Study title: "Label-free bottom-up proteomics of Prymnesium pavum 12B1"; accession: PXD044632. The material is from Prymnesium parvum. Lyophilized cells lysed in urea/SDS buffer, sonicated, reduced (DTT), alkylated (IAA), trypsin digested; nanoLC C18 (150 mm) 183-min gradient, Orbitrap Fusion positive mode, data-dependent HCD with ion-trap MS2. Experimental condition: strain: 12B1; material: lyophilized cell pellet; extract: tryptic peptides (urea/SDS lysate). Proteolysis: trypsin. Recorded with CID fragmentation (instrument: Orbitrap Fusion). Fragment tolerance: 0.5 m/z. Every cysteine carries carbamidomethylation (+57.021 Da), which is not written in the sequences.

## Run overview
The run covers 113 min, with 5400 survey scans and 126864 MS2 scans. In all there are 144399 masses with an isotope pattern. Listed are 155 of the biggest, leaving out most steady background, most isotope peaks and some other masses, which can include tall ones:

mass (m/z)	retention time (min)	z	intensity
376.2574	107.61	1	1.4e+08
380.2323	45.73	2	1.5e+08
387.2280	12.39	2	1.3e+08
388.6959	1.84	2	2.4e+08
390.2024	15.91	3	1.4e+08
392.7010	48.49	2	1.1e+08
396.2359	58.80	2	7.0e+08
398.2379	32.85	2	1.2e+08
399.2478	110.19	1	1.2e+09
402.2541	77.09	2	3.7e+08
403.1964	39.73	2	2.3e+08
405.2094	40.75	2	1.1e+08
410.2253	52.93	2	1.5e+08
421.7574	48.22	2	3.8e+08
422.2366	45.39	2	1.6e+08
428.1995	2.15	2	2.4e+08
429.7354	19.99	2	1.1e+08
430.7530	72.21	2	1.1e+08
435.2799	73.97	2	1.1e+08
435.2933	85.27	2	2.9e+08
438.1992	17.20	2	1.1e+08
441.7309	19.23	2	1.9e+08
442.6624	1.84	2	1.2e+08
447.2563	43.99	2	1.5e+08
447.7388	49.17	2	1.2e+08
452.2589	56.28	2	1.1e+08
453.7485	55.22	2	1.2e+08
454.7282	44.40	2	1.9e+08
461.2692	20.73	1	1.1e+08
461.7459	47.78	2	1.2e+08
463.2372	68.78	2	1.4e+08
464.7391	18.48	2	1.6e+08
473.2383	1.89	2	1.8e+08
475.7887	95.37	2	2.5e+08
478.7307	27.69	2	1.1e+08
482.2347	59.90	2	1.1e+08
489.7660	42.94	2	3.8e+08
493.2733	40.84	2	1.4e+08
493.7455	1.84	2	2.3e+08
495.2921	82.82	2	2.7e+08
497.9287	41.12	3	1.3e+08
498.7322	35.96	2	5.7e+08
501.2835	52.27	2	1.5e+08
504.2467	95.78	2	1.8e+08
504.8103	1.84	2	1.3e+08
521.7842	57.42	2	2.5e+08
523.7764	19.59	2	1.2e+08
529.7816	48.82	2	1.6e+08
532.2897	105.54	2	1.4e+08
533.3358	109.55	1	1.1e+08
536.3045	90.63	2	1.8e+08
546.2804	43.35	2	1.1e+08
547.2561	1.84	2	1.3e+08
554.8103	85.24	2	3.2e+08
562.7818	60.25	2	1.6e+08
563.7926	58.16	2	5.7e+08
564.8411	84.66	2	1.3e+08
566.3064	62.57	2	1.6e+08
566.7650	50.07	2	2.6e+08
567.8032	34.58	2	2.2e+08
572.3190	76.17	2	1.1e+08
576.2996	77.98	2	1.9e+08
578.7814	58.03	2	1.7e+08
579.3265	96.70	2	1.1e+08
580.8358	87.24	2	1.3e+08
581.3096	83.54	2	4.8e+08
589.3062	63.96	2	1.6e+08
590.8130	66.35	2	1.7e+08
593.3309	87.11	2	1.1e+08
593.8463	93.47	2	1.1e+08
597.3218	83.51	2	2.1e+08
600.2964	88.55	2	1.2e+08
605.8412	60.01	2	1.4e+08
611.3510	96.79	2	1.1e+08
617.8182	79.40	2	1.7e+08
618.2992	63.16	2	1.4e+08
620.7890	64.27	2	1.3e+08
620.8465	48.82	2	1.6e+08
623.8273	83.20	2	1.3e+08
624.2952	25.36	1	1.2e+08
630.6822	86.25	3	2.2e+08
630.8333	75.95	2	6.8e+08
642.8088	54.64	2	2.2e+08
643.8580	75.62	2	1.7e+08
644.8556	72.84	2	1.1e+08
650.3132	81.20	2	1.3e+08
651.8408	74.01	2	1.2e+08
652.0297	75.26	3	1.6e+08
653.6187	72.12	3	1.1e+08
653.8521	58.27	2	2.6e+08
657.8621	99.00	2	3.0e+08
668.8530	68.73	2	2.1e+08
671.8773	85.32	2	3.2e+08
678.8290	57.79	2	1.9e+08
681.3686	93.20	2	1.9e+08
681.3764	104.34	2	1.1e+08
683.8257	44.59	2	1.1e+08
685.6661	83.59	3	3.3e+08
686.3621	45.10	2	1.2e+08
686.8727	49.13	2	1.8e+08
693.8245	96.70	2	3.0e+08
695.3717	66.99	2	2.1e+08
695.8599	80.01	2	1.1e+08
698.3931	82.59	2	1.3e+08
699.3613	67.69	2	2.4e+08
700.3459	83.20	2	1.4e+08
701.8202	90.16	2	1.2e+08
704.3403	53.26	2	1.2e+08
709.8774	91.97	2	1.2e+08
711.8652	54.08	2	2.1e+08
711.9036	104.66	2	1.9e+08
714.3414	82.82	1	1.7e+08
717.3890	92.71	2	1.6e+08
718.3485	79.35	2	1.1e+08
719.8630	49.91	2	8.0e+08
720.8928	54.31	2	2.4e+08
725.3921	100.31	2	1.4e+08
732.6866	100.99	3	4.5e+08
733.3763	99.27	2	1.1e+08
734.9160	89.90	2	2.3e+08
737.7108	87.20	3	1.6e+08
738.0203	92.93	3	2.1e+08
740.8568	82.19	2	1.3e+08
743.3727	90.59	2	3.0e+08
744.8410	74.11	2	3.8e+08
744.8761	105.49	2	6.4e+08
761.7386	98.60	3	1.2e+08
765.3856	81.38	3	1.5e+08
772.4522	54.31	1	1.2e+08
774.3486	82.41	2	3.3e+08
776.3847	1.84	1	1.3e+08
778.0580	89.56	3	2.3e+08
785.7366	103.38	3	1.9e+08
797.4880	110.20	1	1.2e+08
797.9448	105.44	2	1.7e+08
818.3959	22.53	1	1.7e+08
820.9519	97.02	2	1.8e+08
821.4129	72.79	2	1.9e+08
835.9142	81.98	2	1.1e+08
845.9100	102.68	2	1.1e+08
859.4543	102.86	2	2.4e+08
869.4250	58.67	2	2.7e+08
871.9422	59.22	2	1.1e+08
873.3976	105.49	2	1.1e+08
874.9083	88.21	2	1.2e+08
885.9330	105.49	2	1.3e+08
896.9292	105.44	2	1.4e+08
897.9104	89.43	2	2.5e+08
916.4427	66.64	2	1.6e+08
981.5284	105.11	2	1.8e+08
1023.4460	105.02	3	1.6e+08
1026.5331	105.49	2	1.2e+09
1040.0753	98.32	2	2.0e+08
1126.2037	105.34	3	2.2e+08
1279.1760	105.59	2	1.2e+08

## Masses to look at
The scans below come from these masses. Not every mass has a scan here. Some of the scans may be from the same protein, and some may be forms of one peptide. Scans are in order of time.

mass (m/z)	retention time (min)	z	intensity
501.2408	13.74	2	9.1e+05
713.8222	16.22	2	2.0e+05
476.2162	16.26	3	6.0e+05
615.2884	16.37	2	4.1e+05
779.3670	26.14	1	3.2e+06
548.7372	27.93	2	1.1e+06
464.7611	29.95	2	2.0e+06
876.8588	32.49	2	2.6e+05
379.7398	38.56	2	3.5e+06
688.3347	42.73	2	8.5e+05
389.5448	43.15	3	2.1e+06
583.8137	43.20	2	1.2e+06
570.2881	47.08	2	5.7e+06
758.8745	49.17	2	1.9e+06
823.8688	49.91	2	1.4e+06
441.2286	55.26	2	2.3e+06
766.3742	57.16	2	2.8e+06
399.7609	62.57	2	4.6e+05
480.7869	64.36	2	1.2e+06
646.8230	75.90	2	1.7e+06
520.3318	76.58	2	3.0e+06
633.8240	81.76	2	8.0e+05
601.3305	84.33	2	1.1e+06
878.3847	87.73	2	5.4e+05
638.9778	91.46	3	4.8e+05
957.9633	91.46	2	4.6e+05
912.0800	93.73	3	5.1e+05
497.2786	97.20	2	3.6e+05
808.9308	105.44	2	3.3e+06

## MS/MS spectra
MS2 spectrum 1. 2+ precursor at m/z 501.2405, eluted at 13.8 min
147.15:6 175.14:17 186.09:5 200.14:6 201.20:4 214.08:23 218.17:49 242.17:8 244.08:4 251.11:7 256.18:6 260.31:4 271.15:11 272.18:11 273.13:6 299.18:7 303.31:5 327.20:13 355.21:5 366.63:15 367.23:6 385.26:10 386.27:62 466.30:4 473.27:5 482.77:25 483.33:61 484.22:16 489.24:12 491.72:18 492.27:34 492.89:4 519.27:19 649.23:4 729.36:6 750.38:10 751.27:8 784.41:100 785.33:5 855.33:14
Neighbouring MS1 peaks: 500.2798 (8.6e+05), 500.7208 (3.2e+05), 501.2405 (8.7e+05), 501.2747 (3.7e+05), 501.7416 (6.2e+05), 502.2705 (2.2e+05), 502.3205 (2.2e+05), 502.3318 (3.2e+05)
ID: RPNDWDAK - highly likely, 90%
Ion assignments:
ion	m/z
y1	147.15
y2-H2O	200.14
y2	218.17
y4++	260.31
b4-NH3	466.30
b4	483.33
b4 isotope	484.22
prec-H2O++	492.27
y4	519.27
b6	784.41
b6 isotope	785.33
b7	855.33

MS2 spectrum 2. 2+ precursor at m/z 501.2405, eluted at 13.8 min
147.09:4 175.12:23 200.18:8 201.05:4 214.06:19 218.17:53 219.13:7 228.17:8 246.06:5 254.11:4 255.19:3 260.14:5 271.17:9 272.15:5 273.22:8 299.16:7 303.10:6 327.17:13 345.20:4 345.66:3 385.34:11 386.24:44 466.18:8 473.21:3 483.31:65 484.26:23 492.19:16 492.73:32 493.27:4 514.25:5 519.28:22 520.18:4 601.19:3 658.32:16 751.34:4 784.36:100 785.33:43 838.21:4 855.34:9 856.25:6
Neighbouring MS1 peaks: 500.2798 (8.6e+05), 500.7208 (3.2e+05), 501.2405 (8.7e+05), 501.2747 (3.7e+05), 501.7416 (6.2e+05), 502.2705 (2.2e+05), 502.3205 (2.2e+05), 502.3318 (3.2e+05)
Same precursor as scan 1 and at about the same time. The peaks in common include that scan's b4, b6, b7, y1, y2, y4 and y4++.
ID: RPNDWDAK - highly likely, 95%
Ion assignments:
ion	m/z
y1	147.09
y2-H2O	200.18
y2	218.17
b2	254.11
y4++	260.14
b4-NH3	466.18
b4	483.31
b4 isotope	484.26
prec-H2O++	492.73
y4	519.28
y4 isotope	520.18
b6	784.36
b6 isotope	785.33
b7	855.34
b7 isotope	856.25

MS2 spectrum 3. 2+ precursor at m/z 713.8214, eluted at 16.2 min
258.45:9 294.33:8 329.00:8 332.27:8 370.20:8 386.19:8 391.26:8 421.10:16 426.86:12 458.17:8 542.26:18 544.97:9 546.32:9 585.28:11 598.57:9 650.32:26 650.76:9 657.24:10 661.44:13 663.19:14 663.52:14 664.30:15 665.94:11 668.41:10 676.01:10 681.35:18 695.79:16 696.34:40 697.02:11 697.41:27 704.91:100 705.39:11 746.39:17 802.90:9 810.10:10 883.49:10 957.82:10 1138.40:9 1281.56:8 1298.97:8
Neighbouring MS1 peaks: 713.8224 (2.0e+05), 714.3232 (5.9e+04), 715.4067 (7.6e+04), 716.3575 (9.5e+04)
ID: EVADEHEAAEAQK - highly likely, 90%
Ion assignments:
ion	m/z
y3-NH3	329.00
b6-H2O++	332.27
y4-NH3	458.17
y5	546.32
b6-H2O	663.19
b6	681.35
prec-H2O++	704.91
y7	746.39
y8	883.49

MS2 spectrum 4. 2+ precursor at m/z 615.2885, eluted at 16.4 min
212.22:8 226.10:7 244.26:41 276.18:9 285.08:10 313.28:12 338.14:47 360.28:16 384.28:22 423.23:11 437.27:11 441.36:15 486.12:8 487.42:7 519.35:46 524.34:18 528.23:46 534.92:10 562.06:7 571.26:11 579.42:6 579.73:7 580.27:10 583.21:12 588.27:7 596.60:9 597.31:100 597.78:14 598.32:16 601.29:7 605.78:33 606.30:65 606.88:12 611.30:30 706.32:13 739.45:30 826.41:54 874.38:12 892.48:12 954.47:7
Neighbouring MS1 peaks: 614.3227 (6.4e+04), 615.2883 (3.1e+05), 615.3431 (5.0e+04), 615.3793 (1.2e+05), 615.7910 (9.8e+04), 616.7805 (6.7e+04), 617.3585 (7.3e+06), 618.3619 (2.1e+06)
ID: SSTQSQSSVYR - almost certain, 99%
Ion assignments:
ion	m/z
b3	276.18
y2	338.14
y3	437.27
y9-H2O++	519.35
y4	524.34
y9++	528.23
b6-H2O	601.29
prec-H2O++	606.30
y5	611.30
b7	706.32
y6	739.45
y7	826.41
b9-H2O	874.38
b9	892.48
y8	954.47

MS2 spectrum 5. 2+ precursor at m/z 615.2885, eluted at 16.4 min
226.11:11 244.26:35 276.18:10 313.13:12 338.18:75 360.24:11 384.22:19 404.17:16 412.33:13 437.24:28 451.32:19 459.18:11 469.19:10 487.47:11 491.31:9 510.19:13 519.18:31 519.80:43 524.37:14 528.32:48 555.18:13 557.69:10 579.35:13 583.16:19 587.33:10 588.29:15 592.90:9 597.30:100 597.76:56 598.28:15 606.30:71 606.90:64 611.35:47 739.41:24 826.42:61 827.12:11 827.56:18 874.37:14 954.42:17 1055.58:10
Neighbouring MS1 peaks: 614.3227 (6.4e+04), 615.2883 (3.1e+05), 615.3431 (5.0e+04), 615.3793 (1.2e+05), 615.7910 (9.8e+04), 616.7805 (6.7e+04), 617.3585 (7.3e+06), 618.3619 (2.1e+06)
The same precursor as scan 4 and at about the same time. The peaks in common include that scan's y2, y3, y4, y5, y6, y7, y8 and y9++.
ID: SSTQSQSSVYR - almost certain, 99%
Ion assignments:
ion	m/z
b3	276.18
y2	338.18
b4	404.17
y3	437.24
b5	491.31
y4	524.37
y9++	528.32
prec-H2O++	606.30
y5	611.35
y6	739.41
y7	826.42
b9-H2O	874.37
y8	954.42
y9	1055.58

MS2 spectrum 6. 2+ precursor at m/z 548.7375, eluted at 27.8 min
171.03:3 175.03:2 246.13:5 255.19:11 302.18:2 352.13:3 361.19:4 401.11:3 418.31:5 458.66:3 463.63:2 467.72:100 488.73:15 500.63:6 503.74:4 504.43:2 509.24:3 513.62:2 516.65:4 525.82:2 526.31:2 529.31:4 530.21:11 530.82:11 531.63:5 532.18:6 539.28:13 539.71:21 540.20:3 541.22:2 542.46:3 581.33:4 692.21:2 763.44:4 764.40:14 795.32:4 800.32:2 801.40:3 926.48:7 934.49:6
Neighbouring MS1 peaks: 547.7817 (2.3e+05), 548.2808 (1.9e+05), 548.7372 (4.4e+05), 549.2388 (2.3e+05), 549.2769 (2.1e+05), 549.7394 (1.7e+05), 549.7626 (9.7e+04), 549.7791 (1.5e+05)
ID: unknown

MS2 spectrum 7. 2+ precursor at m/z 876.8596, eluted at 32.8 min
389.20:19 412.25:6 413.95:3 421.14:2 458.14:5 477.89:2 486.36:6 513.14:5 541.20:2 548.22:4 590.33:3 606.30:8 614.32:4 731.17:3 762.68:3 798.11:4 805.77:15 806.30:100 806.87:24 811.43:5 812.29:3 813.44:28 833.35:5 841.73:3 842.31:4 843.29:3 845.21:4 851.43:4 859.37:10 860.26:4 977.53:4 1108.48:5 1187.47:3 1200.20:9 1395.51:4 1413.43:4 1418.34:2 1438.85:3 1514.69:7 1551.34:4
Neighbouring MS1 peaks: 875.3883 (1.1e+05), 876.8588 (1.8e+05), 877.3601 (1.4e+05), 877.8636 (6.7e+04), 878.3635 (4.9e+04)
ID: unknown

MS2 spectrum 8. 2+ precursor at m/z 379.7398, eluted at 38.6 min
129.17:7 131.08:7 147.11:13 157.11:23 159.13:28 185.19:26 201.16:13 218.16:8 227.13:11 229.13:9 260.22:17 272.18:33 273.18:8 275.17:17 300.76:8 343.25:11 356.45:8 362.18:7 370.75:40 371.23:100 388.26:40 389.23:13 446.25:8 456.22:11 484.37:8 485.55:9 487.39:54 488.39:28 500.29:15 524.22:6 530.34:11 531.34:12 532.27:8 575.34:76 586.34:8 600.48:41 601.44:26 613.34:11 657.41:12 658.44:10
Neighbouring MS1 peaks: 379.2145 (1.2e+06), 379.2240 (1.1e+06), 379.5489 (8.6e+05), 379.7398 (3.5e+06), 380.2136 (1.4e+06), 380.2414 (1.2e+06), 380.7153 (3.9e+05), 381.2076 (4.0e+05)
ID: TGLVIGAK - almost certain, 99%
Ion assignments:
ion	m/z
y1-H2O	129.17
a2	131.08
y1	147.11
b2	159.13
y2-NH3	201.16
y2	218.16
b3	272.18
y3	275.17
y6++	300.76
a4	343.25
prec-H2O++	370.75
y4	388.26
y4 isotope	389.23
b5	484.37
y5	487.39
y6	600.48
y7	657.41

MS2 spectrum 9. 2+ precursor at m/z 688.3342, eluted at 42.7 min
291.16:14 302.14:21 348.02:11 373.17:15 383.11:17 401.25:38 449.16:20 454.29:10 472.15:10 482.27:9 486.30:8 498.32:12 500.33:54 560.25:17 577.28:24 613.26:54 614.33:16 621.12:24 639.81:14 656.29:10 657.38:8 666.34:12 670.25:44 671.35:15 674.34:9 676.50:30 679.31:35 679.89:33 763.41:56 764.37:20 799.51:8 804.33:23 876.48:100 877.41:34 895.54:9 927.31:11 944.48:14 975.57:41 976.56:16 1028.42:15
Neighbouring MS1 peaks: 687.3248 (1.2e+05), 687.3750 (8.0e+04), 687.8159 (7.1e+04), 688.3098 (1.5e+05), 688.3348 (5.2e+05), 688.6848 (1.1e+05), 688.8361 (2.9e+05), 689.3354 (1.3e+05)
ID: GEDVVLADQTGSGK - almost certain, 99%
Ion assignments:
ion	m/z
y3	291.16
b3	302.14
a4	373.17
b4-H2O	383.11
b4	401.25
y5	449.16
b5-H2O	482.27
b5	500.33
y6-NH3	560.25
y6	577.28
b6	613.26
b6 isotope	614.33
b7-H2O	666.34
y7-H2O	674.34
prec-H2O++	679.31
y8	763.41
y8 isotope	764.37
b8	799.51
y9	876.48
y9 isotope	877.41
y10	975.57
y10 isotope	976.56
b10	1028.42

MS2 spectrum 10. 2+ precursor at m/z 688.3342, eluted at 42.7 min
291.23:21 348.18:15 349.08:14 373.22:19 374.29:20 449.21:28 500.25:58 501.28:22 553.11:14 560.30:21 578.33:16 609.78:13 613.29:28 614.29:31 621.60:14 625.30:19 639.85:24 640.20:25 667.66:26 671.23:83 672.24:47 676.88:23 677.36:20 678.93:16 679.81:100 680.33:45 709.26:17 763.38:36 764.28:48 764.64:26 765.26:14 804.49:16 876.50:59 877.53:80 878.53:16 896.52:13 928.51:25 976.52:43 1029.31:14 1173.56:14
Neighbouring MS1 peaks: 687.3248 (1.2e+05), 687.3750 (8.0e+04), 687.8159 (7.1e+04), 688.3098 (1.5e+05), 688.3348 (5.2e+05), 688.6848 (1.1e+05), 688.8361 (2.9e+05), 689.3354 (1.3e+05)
The same precursor as scan 9 and at about the same time. Shared peaks include that scan's b5, b6, y3, y5, y8 and y9.
ID: GEDVVLADQTGSGK - highly likely, 90%
Ion assignments:
ion	m/z
y3	291.23
y4	348.18
a4	373.22
y5	449.21
b5	500.25
b5 isotope	501.28
y6-NH3	560.30
b6	613.29
prec-H2O++	679.81
y8	763.38
y9	876.50

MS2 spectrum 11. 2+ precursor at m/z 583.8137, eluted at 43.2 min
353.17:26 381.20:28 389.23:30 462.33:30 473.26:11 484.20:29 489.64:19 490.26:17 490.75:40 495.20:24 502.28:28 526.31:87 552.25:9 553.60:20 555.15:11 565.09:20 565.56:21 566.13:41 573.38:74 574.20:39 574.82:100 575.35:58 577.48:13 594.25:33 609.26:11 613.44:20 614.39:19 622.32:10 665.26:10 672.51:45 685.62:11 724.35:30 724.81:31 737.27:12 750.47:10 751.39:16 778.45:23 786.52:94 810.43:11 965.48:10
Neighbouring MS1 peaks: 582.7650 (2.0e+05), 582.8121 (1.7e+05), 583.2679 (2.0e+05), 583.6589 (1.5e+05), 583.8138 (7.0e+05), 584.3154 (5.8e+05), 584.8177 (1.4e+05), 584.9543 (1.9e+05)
ID: DAGHNVAILTR - almost certain, 99%
Ion assignments:
ion	m/z
a4	353.17
b4	381.20
y3	389.23
y8++	462.33
y9++	490.75
b5	495.20
y4	502.28
y10++	526.31
y5	573.38
prec-H2O++	574.82
b6	594.25
b7	665.26
y6	672.51
b8	778.45
y7	786.52

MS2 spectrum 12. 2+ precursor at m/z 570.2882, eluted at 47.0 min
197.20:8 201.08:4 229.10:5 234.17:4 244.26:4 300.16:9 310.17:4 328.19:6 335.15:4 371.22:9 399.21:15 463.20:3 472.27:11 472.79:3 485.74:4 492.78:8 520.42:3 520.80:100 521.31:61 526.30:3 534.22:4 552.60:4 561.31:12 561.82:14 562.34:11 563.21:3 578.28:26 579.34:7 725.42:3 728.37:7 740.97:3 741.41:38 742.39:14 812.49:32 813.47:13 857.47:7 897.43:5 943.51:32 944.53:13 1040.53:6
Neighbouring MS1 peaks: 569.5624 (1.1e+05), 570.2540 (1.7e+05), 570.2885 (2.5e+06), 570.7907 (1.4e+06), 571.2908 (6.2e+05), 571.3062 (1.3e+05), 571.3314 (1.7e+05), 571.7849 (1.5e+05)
ID: VPMAYGSVTSK - almost certain, 99%
Ion assignments:
ion	m/z
b2	197.20
y2	234.17
a3	300.16
b3-H2O	310.17
b3	328.19
y3	335.15
a4 or y7++	371.22
b4	399.21
y9-H2O++	463.20
y9++	472.27
y10++	520.80
y5	521.31
a5	534.22
y6	578.28
y6 isotope	579.34
y7	741.41
y7 isotope	742.39
y8	812.49
y8 isotope	813.47
y9	943.51
y9 isotope	944.53
y10	1040.53

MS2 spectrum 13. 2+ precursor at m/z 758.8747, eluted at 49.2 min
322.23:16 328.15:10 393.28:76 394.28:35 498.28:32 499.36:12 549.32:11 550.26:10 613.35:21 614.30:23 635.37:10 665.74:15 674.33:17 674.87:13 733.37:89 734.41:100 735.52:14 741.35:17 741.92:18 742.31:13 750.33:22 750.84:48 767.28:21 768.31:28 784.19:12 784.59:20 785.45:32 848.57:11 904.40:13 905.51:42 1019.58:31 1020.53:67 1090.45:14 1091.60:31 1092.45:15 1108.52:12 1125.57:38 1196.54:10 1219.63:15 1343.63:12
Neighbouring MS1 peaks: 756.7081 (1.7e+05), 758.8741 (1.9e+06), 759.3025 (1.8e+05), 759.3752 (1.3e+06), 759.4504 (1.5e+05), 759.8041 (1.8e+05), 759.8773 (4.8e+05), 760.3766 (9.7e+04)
ID: VAQQADGNPSGVAFR - almost certain, 99%
Ion assignments:
ion	m/z
y2	322.23
y3	393.28
b5	498.28
b5 isotope	499.36
y5	549.32
b6	613.35
y7	733.37
prec-NH3++	750.84
y9	904.40
y10	1019.58
y11	1090.45

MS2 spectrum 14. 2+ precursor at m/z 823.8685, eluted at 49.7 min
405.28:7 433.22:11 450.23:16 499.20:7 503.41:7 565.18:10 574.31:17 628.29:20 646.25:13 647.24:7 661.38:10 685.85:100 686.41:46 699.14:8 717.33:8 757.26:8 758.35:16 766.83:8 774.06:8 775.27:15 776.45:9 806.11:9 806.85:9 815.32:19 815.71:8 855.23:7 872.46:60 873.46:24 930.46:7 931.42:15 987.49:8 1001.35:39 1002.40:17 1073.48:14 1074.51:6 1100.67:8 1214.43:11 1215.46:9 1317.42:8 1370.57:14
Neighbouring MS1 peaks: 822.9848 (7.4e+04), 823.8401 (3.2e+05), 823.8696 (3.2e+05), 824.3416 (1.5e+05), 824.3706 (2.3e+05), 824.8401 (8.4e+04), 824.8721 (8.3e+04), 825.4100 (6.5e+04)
ID: FEPEASNPSNNGLDR - almost certain, 99%
Ion assignments:
ion	m/z
b4	503.41
b5 or y5	574.31
y12-H2O++	628.29
b6	661.38
y13++	685.85
b7-H2O	757.26
b7-NH3 or y7-NH3	758.35
b7 or y7	775.27
y8	872.46
y8 isotope	873.46
a9	931.42
y10 or b10	1073.48
y13	1370.57

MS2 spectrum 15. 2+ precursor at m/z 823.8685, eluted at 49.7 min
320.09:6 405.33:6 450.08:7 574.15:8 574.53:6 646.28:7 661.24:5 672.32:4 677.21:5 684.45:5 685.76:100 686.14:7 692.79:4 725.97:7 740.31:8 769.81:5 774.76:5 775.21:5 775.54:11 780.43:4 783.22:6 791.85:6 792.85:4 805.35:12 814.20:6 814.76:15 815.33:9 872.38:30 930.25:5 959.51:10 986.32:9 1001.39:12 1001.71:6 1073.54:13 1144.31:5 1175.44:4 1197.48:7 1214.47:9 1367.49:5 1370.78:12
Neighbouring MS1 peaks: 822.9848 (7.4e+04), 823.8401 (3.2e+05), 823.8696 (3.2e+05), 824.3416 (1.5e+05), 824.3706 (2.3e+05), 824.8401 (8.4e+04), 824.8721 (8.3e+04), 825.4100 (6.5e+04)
Same precursor as scan 14 and at about the same time. Recurring here: that scan's b6, y13 and y13++.
ID: FEPEASNPSNNGLDR - almost certain, 99%
Ion assignments:
ion	m/z
b5 or y5	574.15
b6	661.24
y13++	685.76
y7 or b7	775.54
prec-H2O++	814.76
b8 or y8	872.38
b9	959.51
y9	986.32
y10 or b10	1073.54
y13	1370.78

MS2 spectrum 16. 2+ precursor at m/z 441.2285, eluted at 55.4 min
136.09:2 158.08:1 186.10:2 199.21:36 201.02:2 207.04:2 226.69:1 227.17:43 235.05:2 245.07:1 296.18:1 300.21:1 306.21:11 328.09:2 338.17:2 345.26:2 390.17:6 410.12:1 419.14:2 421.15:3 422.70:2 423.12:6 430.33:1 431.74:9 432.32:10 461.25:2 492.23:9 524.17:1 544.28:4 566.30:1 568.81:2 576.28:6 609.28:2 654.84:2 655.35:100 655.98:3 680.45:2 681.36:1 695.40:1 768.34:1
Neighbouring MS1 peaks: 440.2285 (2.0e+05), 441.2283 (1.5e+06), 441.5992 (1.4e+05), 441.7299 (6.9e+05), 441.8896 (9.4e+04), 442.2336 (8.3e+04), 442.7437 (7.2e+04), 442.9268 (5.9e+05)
ID: LIYADMR - almost certain, 99%
Ion assignments:
ion	m/z
a2	199.21
b2	227.17
y2	306.21
y5++	328.09
b3	390.17
y3	421.15
prec-H2O++	432.32
y4	492.23
b5	576.28
y5	655.35

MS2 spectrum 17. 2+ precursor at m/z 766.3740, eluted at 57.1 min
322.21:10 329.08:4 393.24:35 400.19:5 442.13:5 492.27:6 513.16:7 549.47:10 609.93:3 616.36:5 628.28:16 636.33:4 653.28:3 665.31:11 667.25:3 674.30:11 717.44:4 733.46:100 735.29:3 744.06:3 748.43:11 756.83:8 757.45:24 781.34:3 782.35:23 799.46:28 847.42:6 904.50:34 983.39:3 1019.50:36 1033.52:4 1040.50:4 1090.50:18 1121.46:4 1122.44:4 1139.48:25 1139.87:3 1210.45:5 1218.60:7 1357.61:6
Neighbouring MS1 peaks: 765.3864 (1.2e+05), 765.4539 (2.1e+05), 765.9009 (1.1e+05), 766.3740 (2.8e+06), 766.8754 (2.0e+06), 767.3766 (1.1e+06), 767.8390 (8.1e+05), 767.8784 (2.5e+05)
ID: IAEQADGNPSGVAFR - almost certain, 99%
Ion assignments:
ion	m/z
y2	322.21
y3	393.24
b4	442.13
y4	492.27
b5	513.16
y5	549.47
y12++	609.93
b6	628.28
y6	636.33
y13-H2O++	665.31
b7-H2O	667.25
y13++	674.30
y7	733.46
prec-H2O++	757.45
b8-H2O	781.34
b8-NH3	782.35
b8	799.46
y8	847.42
y9	904.50
b10	983.39
y10	1019.50
b11	1040.50
y11	1090.50
b12-H2O	1121.46
b12	1139.48
b13	1210.45
y12	1218.60
b14	1357.61

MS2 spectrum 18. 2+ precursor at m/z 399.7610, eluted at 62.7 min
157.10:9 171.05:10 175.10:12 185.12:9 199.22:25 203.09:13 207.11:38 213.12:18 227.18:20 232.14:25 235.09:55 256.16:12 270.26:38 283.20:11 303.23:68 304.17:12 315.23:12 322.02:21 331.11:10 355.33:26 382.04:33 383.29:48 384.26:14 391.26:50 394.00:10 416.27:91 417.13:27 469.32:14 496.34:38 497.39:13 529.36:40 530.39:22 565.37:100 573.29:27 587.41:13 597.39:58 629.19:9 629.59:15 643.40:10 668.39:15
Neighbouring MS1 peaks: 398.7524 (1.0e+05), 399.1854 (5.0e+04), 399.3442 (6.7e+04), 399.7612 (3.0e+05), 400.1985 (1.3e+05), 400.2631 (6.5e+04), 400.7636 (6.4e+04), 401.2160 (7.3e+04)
ID: VGLLIAGR - highly likely, 95%
Ion assignments:
ion	m/z
b2	157.10
y1	175.10
y2	232.14
b3	270.26
y3	303.23
a4	355.33
b4	383.29
b4 isotope	384.26
y4	416.27
y4 isotope	417.13
b5	496.34
b5 isotope	497.39
y5	529.36

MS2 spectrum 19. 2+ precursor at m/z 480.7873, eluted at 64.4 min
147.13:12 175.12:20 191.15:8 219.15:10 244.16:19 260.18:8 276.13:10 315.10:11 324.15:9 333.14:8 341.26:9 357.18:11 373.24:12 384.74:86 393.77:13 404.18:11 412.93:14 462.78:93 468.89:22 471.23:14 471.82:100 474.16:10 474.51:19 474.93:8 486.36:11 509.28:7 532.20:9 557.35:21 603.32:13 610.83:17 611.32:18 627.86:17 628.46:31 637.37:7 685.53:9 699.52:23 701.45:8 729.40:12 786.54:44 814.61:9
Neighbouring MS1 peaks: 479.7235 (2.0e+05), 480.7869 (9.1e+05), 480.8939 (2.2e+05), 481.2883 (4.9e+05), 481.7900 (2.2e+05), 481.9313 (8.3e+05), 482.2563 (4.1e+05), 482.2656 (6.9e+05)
ID: SSSAAALLLK - almost certain, 99%
Ion assignments:
ion	m/z
y1 or a2	147.13
b2	175.12
b3-H2O	244.16
y2	260.18
b4-H2O	315.10
b4	333.14
y3	373.24
y8-H2O++	384.74
y8++	393.77
b5	404.18
prec-H2O++	471.82
y4	486.36
y5	557.35
y6	628.46
y7	699.52
b8	701.45
y8	786.54
b9	814.61

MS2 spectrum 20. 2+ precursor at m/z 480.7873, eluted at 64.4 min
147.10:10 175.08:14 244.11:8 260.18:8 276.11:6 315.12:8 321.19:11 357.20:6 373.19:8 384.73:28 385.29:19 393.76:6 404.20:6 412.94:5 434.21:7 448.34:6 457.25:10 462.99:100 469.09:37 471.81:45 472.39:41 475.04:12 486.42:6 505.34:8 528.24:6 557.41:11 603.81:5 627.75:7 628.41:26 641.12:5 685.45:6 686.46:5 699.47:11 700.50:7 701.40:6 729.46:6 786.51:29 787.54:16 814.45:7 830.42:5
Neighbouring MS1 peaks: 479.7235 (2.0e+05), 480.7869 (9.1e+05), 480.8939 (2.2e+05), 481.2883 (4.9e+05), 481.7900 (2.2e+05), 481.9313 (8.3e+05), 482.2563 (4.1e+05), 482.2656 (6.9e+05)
The same precursor as scan 19 and at about the same time. Shared peaks include that scan's y2, y3, y4, y5, y6, y7, y8 and y8++.
ID: SSSAAALLLK - almost certain, 99%
Ion assignments:
ion	m/z
y1 or a2	147.10
b2	175.08
b3-H2O	244.11
y2	260.18
b4-H2O	315.12
y3	373.19
y8-H2O++	384.73
y8++	393.76
b5	404.20
b6-H2O	457.25
prec-H2O++	471.81
y4	486.42
y5	557.41
y6	628.41
y7	699.47
y7 isotope	700.50
b8	701.40
y8	786.51
y8 isotope	787.54
b9	814.45

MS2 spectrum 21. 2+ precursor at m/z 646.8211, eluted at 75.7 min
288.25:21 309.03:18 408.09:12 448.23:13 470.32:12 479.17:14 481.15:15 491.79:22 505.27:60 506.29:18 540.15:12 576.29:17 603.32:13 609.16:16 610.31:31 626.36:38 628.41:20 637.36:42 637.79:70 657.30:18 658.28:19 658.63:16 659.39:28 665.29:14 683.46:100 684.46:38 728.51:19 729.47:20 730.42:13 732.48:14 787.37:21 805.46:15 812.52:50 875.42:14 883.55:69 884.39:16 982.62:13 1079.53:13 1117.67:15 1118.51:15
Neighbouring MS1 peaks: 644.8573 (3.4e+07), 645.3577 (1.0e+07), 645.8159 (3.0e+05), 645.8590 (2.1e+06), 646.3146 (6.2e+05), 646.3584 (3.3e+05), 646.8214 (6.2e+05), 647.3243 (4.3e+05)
ID: SLDTADLAGCIR picked at isotope +1 - highly likely, 90%
Ion assignments:
ion	m/z
y2	288.25
y3	448.23
b5-H2O	470.32
y4	505.27
y4 isotope	506.29
y5	576.29
b6	603.32
prec-H2O++	637.79
b8	787.37
y8	875.42
b11	1117.67

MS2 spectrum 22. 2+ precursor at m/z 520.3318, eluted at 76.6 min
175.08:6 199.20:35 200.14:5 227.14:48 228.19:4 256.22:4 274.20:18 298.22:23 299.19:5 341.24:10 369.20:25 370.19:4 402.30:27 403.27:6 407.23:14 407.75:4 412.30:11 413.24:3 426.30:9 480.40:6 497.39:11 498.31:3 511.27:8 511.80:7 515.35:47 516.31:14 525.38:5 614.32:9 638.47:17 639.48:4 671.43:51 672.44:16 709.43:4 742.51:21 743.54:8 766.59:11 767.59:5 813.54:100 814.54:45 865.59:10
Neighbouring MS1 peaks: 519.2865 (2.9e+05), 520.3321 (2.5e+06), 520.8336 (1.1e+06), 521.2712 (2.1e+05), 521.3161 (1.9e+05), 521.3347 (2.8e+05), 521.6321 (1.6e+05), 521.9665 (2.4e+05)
ID: unassigned

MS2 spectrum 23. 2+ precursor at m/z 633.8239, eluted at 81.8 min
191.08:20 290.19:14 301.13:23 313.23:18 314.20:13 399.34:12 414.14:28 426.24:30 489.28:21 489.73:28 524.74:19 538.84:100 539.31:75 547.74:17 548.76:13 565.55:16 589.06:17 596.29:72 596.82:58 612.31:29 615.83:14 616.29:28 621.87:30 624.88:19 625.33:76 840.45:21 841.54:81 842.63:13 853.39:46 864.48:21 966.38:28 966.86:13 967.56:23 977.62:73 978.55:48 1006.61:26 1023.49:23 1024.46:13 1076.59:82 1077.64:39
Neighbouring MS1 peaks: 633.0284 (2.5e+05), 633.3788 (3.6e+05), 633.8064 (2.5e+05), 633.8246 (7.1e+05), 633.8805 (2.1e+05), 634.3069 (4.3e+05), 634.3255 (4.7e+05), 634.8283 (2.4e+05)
ID: LVHAQEWLVDG - almost certain, 99%
Ion assignments:
ion	m/z
y2	191.08
y3	290.19
b8++	489.28
b9++	538.84
b10++	596.29
prec-H2O++	624.88
b7	864.48
b8	977.62
b8 isotope	978.55
b9	1076.59
b9 isotope	1077.64

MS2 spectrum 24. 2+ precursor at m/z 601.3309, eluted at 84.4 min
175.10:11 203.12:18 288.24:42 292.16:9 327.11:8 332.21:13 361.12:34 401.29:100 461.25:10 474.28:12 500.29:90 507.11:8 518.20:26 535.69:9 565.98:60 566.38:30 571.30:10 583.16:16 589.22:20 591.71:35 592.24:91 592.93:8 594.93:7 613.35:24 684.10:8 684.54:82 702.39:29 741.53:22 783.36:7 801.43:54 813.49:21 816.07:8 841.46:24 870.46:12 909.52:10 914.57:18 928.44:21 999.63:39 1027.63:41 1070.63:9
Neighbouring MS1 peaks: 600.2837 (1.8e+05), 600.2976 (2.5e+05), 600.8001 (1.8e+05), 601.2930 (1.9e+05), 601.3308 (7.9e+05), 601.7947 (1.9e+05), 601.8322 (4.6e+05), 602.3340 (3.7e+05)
ID: MAEEQLVLLR - almost certain, 99%
Ion assignments:
ion	m/z
y1 or a2	175.10
b2	203.12
y2	288.24
b3	332.21
y3	401.29
b4	461.25
y4 or y8++	500.29
b5-H2O	571.30
b5	589.22
prec-H2O++	592.24
y5	613.35
b6	702.39
y6	741.53
b7-H2O	783.36
b7	801.43
y7	870.46
b8	914.57
y8	999.63
b9	1027.63
y9	1070.63

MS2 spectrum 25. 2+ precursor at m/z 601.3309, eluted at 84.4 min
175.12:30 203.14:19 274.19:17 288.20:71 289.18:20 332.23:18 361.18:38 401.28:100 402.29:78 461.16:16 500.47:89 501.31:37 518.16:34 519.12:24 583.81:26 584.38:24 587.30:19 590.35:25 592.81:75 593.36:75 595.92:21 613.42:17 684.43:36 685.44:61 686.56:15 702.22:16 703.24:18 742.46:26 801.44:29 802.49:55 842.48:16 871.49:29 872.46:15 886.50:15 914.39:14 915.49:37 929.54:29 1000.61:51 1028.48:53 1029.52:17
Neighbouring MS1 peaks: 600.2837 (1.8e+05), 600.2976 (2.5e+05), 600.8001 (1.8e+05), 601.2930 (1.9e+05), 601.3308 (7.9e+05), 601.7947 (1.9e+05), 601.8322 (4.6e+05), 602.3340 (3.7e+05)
The same precursor as scan 24 and at about the same time. The peaks in common include scan 24's b3, b4, b6, b7, b8, y2, y3 and y5.
ID: MAEEQLVLLR - almost certain, 99%
Ion assignments:
ion	m/z
y1 or a2	175.12
b2	203.14
y2	288.20
b3	332.23
y3	401.28
b4	461.16
y4 or y8++	500.47
prec-H2O++	592.81
y5	613.42
b6	702.22
b7	801.44
a8	886.50
b8	914.39

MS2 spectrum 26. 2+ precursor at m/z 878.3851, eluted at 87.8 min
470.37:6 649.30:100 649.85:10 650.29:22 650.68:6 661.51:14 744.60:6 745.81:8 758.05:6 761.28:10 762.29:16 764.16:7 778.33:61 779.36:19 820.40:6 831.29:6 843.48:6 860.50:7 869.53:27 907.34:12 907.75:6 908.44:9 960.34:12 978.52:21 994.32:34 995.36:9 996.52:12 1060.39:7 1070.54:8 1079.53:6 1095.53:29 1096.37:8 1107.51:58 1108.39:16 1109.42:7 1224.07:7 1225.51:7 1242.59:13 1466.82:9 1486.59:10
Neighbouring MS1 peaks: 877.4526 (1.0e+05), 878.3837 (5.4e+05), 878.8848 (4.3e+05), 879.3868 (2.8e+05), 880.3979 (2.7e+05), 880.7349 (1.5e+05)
ID: AVVDEFTSEEPDFDR - almost certain, 99%
Ion assignments:
ion	m/z
y5	649.30
b6	661.51
y6-NH3	761.28
b7	762.29
y6	778.33
y6 isotope	779.36
b8-H2O	831.29
prec-H2O++	869.53
y7	907.34
b9-H2O	960.34
b9	978.52
y8	994.32
y8 isotope	995.36
a10	1079.53
y9	1095.53
y9 isotope	1096.37
b10	1107.51
b10 isotope	1108.39
y10-NH3	1225.51
y10	1242.59
b13	1466.82
y12	1486.59

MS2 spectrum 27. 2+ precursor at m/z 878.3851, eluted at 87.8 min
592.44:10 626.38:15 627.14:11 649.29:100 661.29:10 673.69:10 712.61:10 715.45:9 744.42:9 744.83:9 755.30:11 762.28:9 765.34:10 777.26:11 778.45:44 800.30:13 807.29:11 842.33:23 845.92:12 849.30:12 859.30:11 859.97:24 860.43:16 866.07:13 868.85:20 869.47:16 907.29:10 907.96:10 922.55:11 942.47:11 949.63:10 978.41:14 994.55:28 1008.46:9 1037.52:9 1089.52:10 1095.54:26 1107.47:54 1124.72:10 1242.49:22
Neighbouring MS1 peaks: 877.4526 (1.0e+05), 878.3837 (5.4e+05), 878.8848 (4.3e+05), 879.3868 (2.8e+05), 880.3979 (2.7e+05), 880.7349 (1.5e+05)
The same precursor as scan 26 and at about the same time. Shared peaks include that scan's b9, b10, y5, y6, y7, y8, y9 and y10.
ID: AVVDEFTSEEPDFDR - highly likely, 90%
Ion assignments:
ion	m/z
y5	649.29
b6	661.29
b7	762.28
y6	778.45
b8	849.30
prec-H2O++	869.47
y7	907.29
b9	978.41
y8	994.55
b10-H2O	1089.52
y9	1095.54
b10	1107.47
y10	1242.49

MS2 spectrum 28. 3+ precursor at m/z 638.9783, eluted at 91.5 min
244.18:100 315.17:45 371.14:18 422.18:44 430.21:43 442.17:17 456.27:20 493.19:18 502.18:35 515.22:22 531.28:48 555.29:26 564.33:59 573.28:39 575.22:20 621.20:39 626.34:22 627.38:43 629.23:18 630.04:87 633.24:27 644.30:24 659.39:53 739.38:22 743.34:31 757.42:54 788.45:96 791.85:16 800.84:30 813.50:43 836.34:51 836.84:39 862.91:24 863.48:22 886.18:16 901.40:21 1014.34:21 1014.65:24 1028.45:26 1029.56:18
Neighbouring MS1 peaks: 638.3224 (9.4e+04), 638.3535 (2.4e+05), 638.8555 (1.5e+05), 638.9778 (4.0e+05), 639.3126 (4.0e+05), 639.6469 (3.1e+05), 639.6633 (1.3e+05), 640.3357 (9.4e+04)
ID: TAEAEAALEQLEQTDAPK - almost certain, 99%
Ion assignments:
ion	m/z
y2	244.18
y3	315.17
y4	430.21
b5	502.18
y9++	515.22
y5	531.28
b6-H2O or b11-H2O++	555.29
b11++	564.33
b6	573.28
b7-H2O	626.34
b12++	629.23
prec-H2O+++	633.24
b7	644.30
y6	659.39
b8-H2O	739.38
b14++	743.34
b8	757.42
y7	788.45
b15-H2O++	791.85
b15++	800.84
b16++	836.34
y16-H2O++	862.91
y8	901.40
b10	1014.34

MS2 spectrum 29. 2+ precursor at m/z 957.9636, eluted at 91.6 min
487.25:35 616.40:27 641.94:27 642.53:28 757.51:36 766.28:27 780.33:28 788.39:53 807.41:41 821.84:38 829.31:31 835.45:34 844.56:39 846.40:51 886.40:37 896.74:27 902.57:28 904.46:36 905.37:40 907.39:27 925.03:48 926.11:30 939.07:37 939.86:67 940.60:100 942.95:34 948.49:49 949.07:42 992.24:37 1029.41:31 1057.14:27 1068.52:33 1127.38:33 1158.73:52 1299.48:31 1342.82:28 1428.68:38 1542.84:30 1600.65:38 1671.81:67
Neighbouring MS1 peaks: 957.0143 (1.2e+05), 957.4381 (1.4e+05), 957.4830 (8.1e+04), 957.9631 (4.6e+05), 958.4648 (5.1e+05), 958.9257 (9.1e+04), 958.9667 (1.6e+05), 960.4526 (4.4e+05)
ID: TAEAEAALEQLEQTDAPK - almost certain, 99%
Ion assignments:
ion	m/z
a7	616.40
b8	757.51
y7	788.39
y15++	807.41
b9	886.40
y17++	907.39
prec-H2O++	949.07
y9	1029.41
b11	1127.38
y10	1158.73
y12	1342.82
y14	1542.84
b15	1600.65
b16	1671.81

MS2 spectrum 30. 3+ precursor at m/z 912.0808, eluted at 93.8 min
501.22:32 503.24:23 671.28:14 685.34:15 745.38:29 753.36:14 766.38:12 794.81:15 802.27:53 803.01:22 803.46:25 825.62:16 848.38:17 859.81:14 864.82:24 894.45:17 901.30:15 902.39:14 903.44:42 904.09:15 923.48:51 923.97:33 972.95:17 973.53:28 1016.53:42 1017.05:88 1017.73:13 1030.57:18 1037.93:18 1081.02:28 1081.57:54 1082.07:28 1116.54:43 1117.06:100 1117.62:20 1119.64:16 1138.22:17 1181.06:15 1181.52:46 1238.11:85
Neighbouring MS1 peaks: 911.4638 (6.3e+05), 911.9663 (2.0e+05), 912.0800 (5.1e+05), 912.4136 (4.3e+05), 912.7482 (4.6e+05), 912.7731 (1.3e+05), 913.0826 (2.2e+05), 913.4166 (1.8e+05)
ID: MELEAESVQDAQQALQDREEQMR - highly likely, 90%
Ion assignments:
ion	m/z
b4	503.24
b6-H2O	685.34
y13++	802.27
y21+++	825.62
y6	848.38
y14++	859.81
y15++	923.48
y16++	972.95
y17++	1016.53
y18++	1081.02
y19++	1116.54
y20++	1181.52

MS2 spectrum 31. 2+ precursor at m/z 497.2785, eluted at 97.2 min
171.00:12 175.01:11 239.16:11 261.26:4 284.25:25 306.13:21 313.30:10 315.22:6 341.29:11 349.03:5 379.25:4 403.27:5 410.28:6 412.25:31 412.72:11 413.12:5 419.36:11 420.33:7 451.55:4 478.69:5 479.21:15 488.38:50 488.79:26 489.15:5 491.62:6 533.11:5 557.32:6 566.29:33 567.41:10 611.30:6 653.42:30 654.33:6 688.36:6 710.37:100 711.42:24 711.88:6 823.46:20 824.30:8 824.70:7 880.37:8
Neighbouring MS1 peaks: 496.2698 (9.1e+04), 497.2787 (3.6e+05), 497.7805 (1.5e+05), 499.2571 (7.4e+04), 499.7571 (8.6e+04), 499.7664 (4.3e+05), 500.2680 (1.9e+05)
ID: LGLGSFIMR - almost certain, 99%
Ion assignments:
ion	m/z
b2	171.00
y1	175.01
b3	284.25
y2	306.13
a4	313.30
b4	341.29
b5-H2O	410.28
y7++	412.25
y3	419.36
prec-H2O++	488.38
b6-H2O	557.32
y4	566.29
y4 isotope	567.41
y5	653.42
y5 isotope	654.33
b7	688.36
y6	710.37
y6 isotope	711.42
y7	823.46
y7 isotope	824.30
y8	880.37

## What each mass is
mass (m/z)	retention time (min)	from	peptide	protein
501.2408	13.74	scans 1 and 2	RPNDWDAK	Opine dehydrogenase domain-containing protein (A0AB34K0I1)
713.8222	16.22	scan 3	EVADEHEAAEAQK	PH domain-containing protein (A0AB34JIN8)
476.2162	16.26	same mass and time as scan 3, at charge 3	EVADEHEAAEAQK	PH domain-containing protein (A0AB34JIN8)
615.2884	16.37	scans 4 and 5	SSTQSQSSVYR	Peroxidase (A0AB34J6T3)
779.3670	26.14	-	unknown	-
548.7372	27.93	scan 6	unknown	-
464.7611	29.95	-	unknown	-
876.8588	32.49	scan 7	unknown	-
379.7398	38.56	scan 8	TGLVIGAK	Opine dehydrogenase domain-containing protein (A0AB34K0I1)
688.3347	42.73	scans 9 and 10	GEDVVLADQTGSGK	RNA helicase (A0AB34IZE0)
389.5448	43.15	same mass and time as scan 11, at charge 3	DAGHNVAILTR	Opine dehydrogenase domain-containing protein (A0AB34K0I1)
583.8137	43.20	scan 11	DAGHNVAILTR	Opine dehydrogenase domain-containing protein (A0AB34K0I1)
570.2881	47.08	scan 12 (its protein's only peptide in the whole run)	VPMAYGSVTSK	Uncharacterized protein (A0AB34JX50) (rests on one peptide)
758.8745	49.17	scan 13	VAQQADGNPSGVAFR	BRCT domain-containing protein (A0AB34IFW0)
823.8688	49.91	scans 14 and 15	FEPEASNPSNNGLDR	Peroxidase (A0AB34J6T3)
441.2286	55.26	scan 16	LIYADMR	Opine dehydrogenase domain-containing protein (A0AB34K0I1)
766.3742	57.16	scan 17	IAEQADGNPSGVAFR	BRCT domain-containing protein (A0AB34IFW0)
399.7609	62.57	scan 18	VGLLIAGR	Major facilitator superfamily (MFS) profile domain-containing protein (A0AB34JEH1)
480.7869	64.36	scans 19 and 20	SSSAAALLLK	Major facilitator superfamily (MFS) profile domain-containing protein (A0AB34JEH1)
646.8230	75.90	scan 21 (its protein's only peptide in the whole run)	SLDTADLAGCIR picked at isotope +1	SGNH hydrolase-type esterase domain-containing protein (A0AB34IDM0) (rests on one peptide)
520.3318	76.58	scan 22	unknown	-
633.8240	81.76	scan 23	LVHAQEWLVDG	PH domain-containing protein (A0AB34JIN8)
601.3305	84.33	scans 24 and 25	MAEEQLVLLR	Major facilitator superfamily (MFS) profile domain-containing protein (A0AB34JEH1)
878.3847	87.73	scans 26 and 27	AVVDEFTSEEPDFDR	Tim44-like domain-containing protein (A0AB34IIY7)
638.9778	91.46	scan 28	TAEAEAALEQLEQTDAPK	PH domain-containing protein (A0AB34JIN8)
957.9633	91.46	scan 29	TAEAEAALEQLEQTDAPK	PH domain-containing protein (A0AB34JIN8)
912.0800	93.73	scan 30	MELEAESVQDAQQALQDREEQMR	PH domain-containing protein (A0AB34JIN8)
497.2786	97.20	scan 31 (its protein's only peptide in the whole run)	LGLGSFIMR	AB hydrolase-1 domain-containing protein (A0AB34JWV4) (rests on one peptide)
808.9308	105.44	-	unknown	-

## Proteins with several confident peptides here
- Scans 1, 2, 8, 11 and 16: 4 peptides of Opine dehydrogenase domain-containing protein (AB1Y20_015147, A0AB34K0I1). These scans cover residues 21-39, 149-156 and 228-234 of its 404 residues.
- Scans 3, 23, 28, 29 and 30: 4 peptides of PH domain-containing protein (AB1Y20_022152, A0AB34JIN8). These scans cover residues 200-222, 246-258, 365-382 and 425-435 of its 435 residues.
- Scans 4, 5, 14 and 15: 2 peptides of Peroxidase (AB1Y20_003996, A0AB34J6T3). These scans cover residues 255-265 and 875-889 of its 2606 residues.
- Scans 13 and 17: 2 peptides of BRCT domain-containing protein (AB1Y20_016326, A0AB34IFW0). These scans cover residues 92-106 and 157-171 of its 405 residues.
- Scans 18, 19, 20, 24 and 25: 3 peptides of Major facilitator superfamily (MFS) profile domain-containing protein (AB1Y20_023661, A0AB34JEH1). These scans cover residues 223-230, 326-335 and 377-386 of its 625 residues.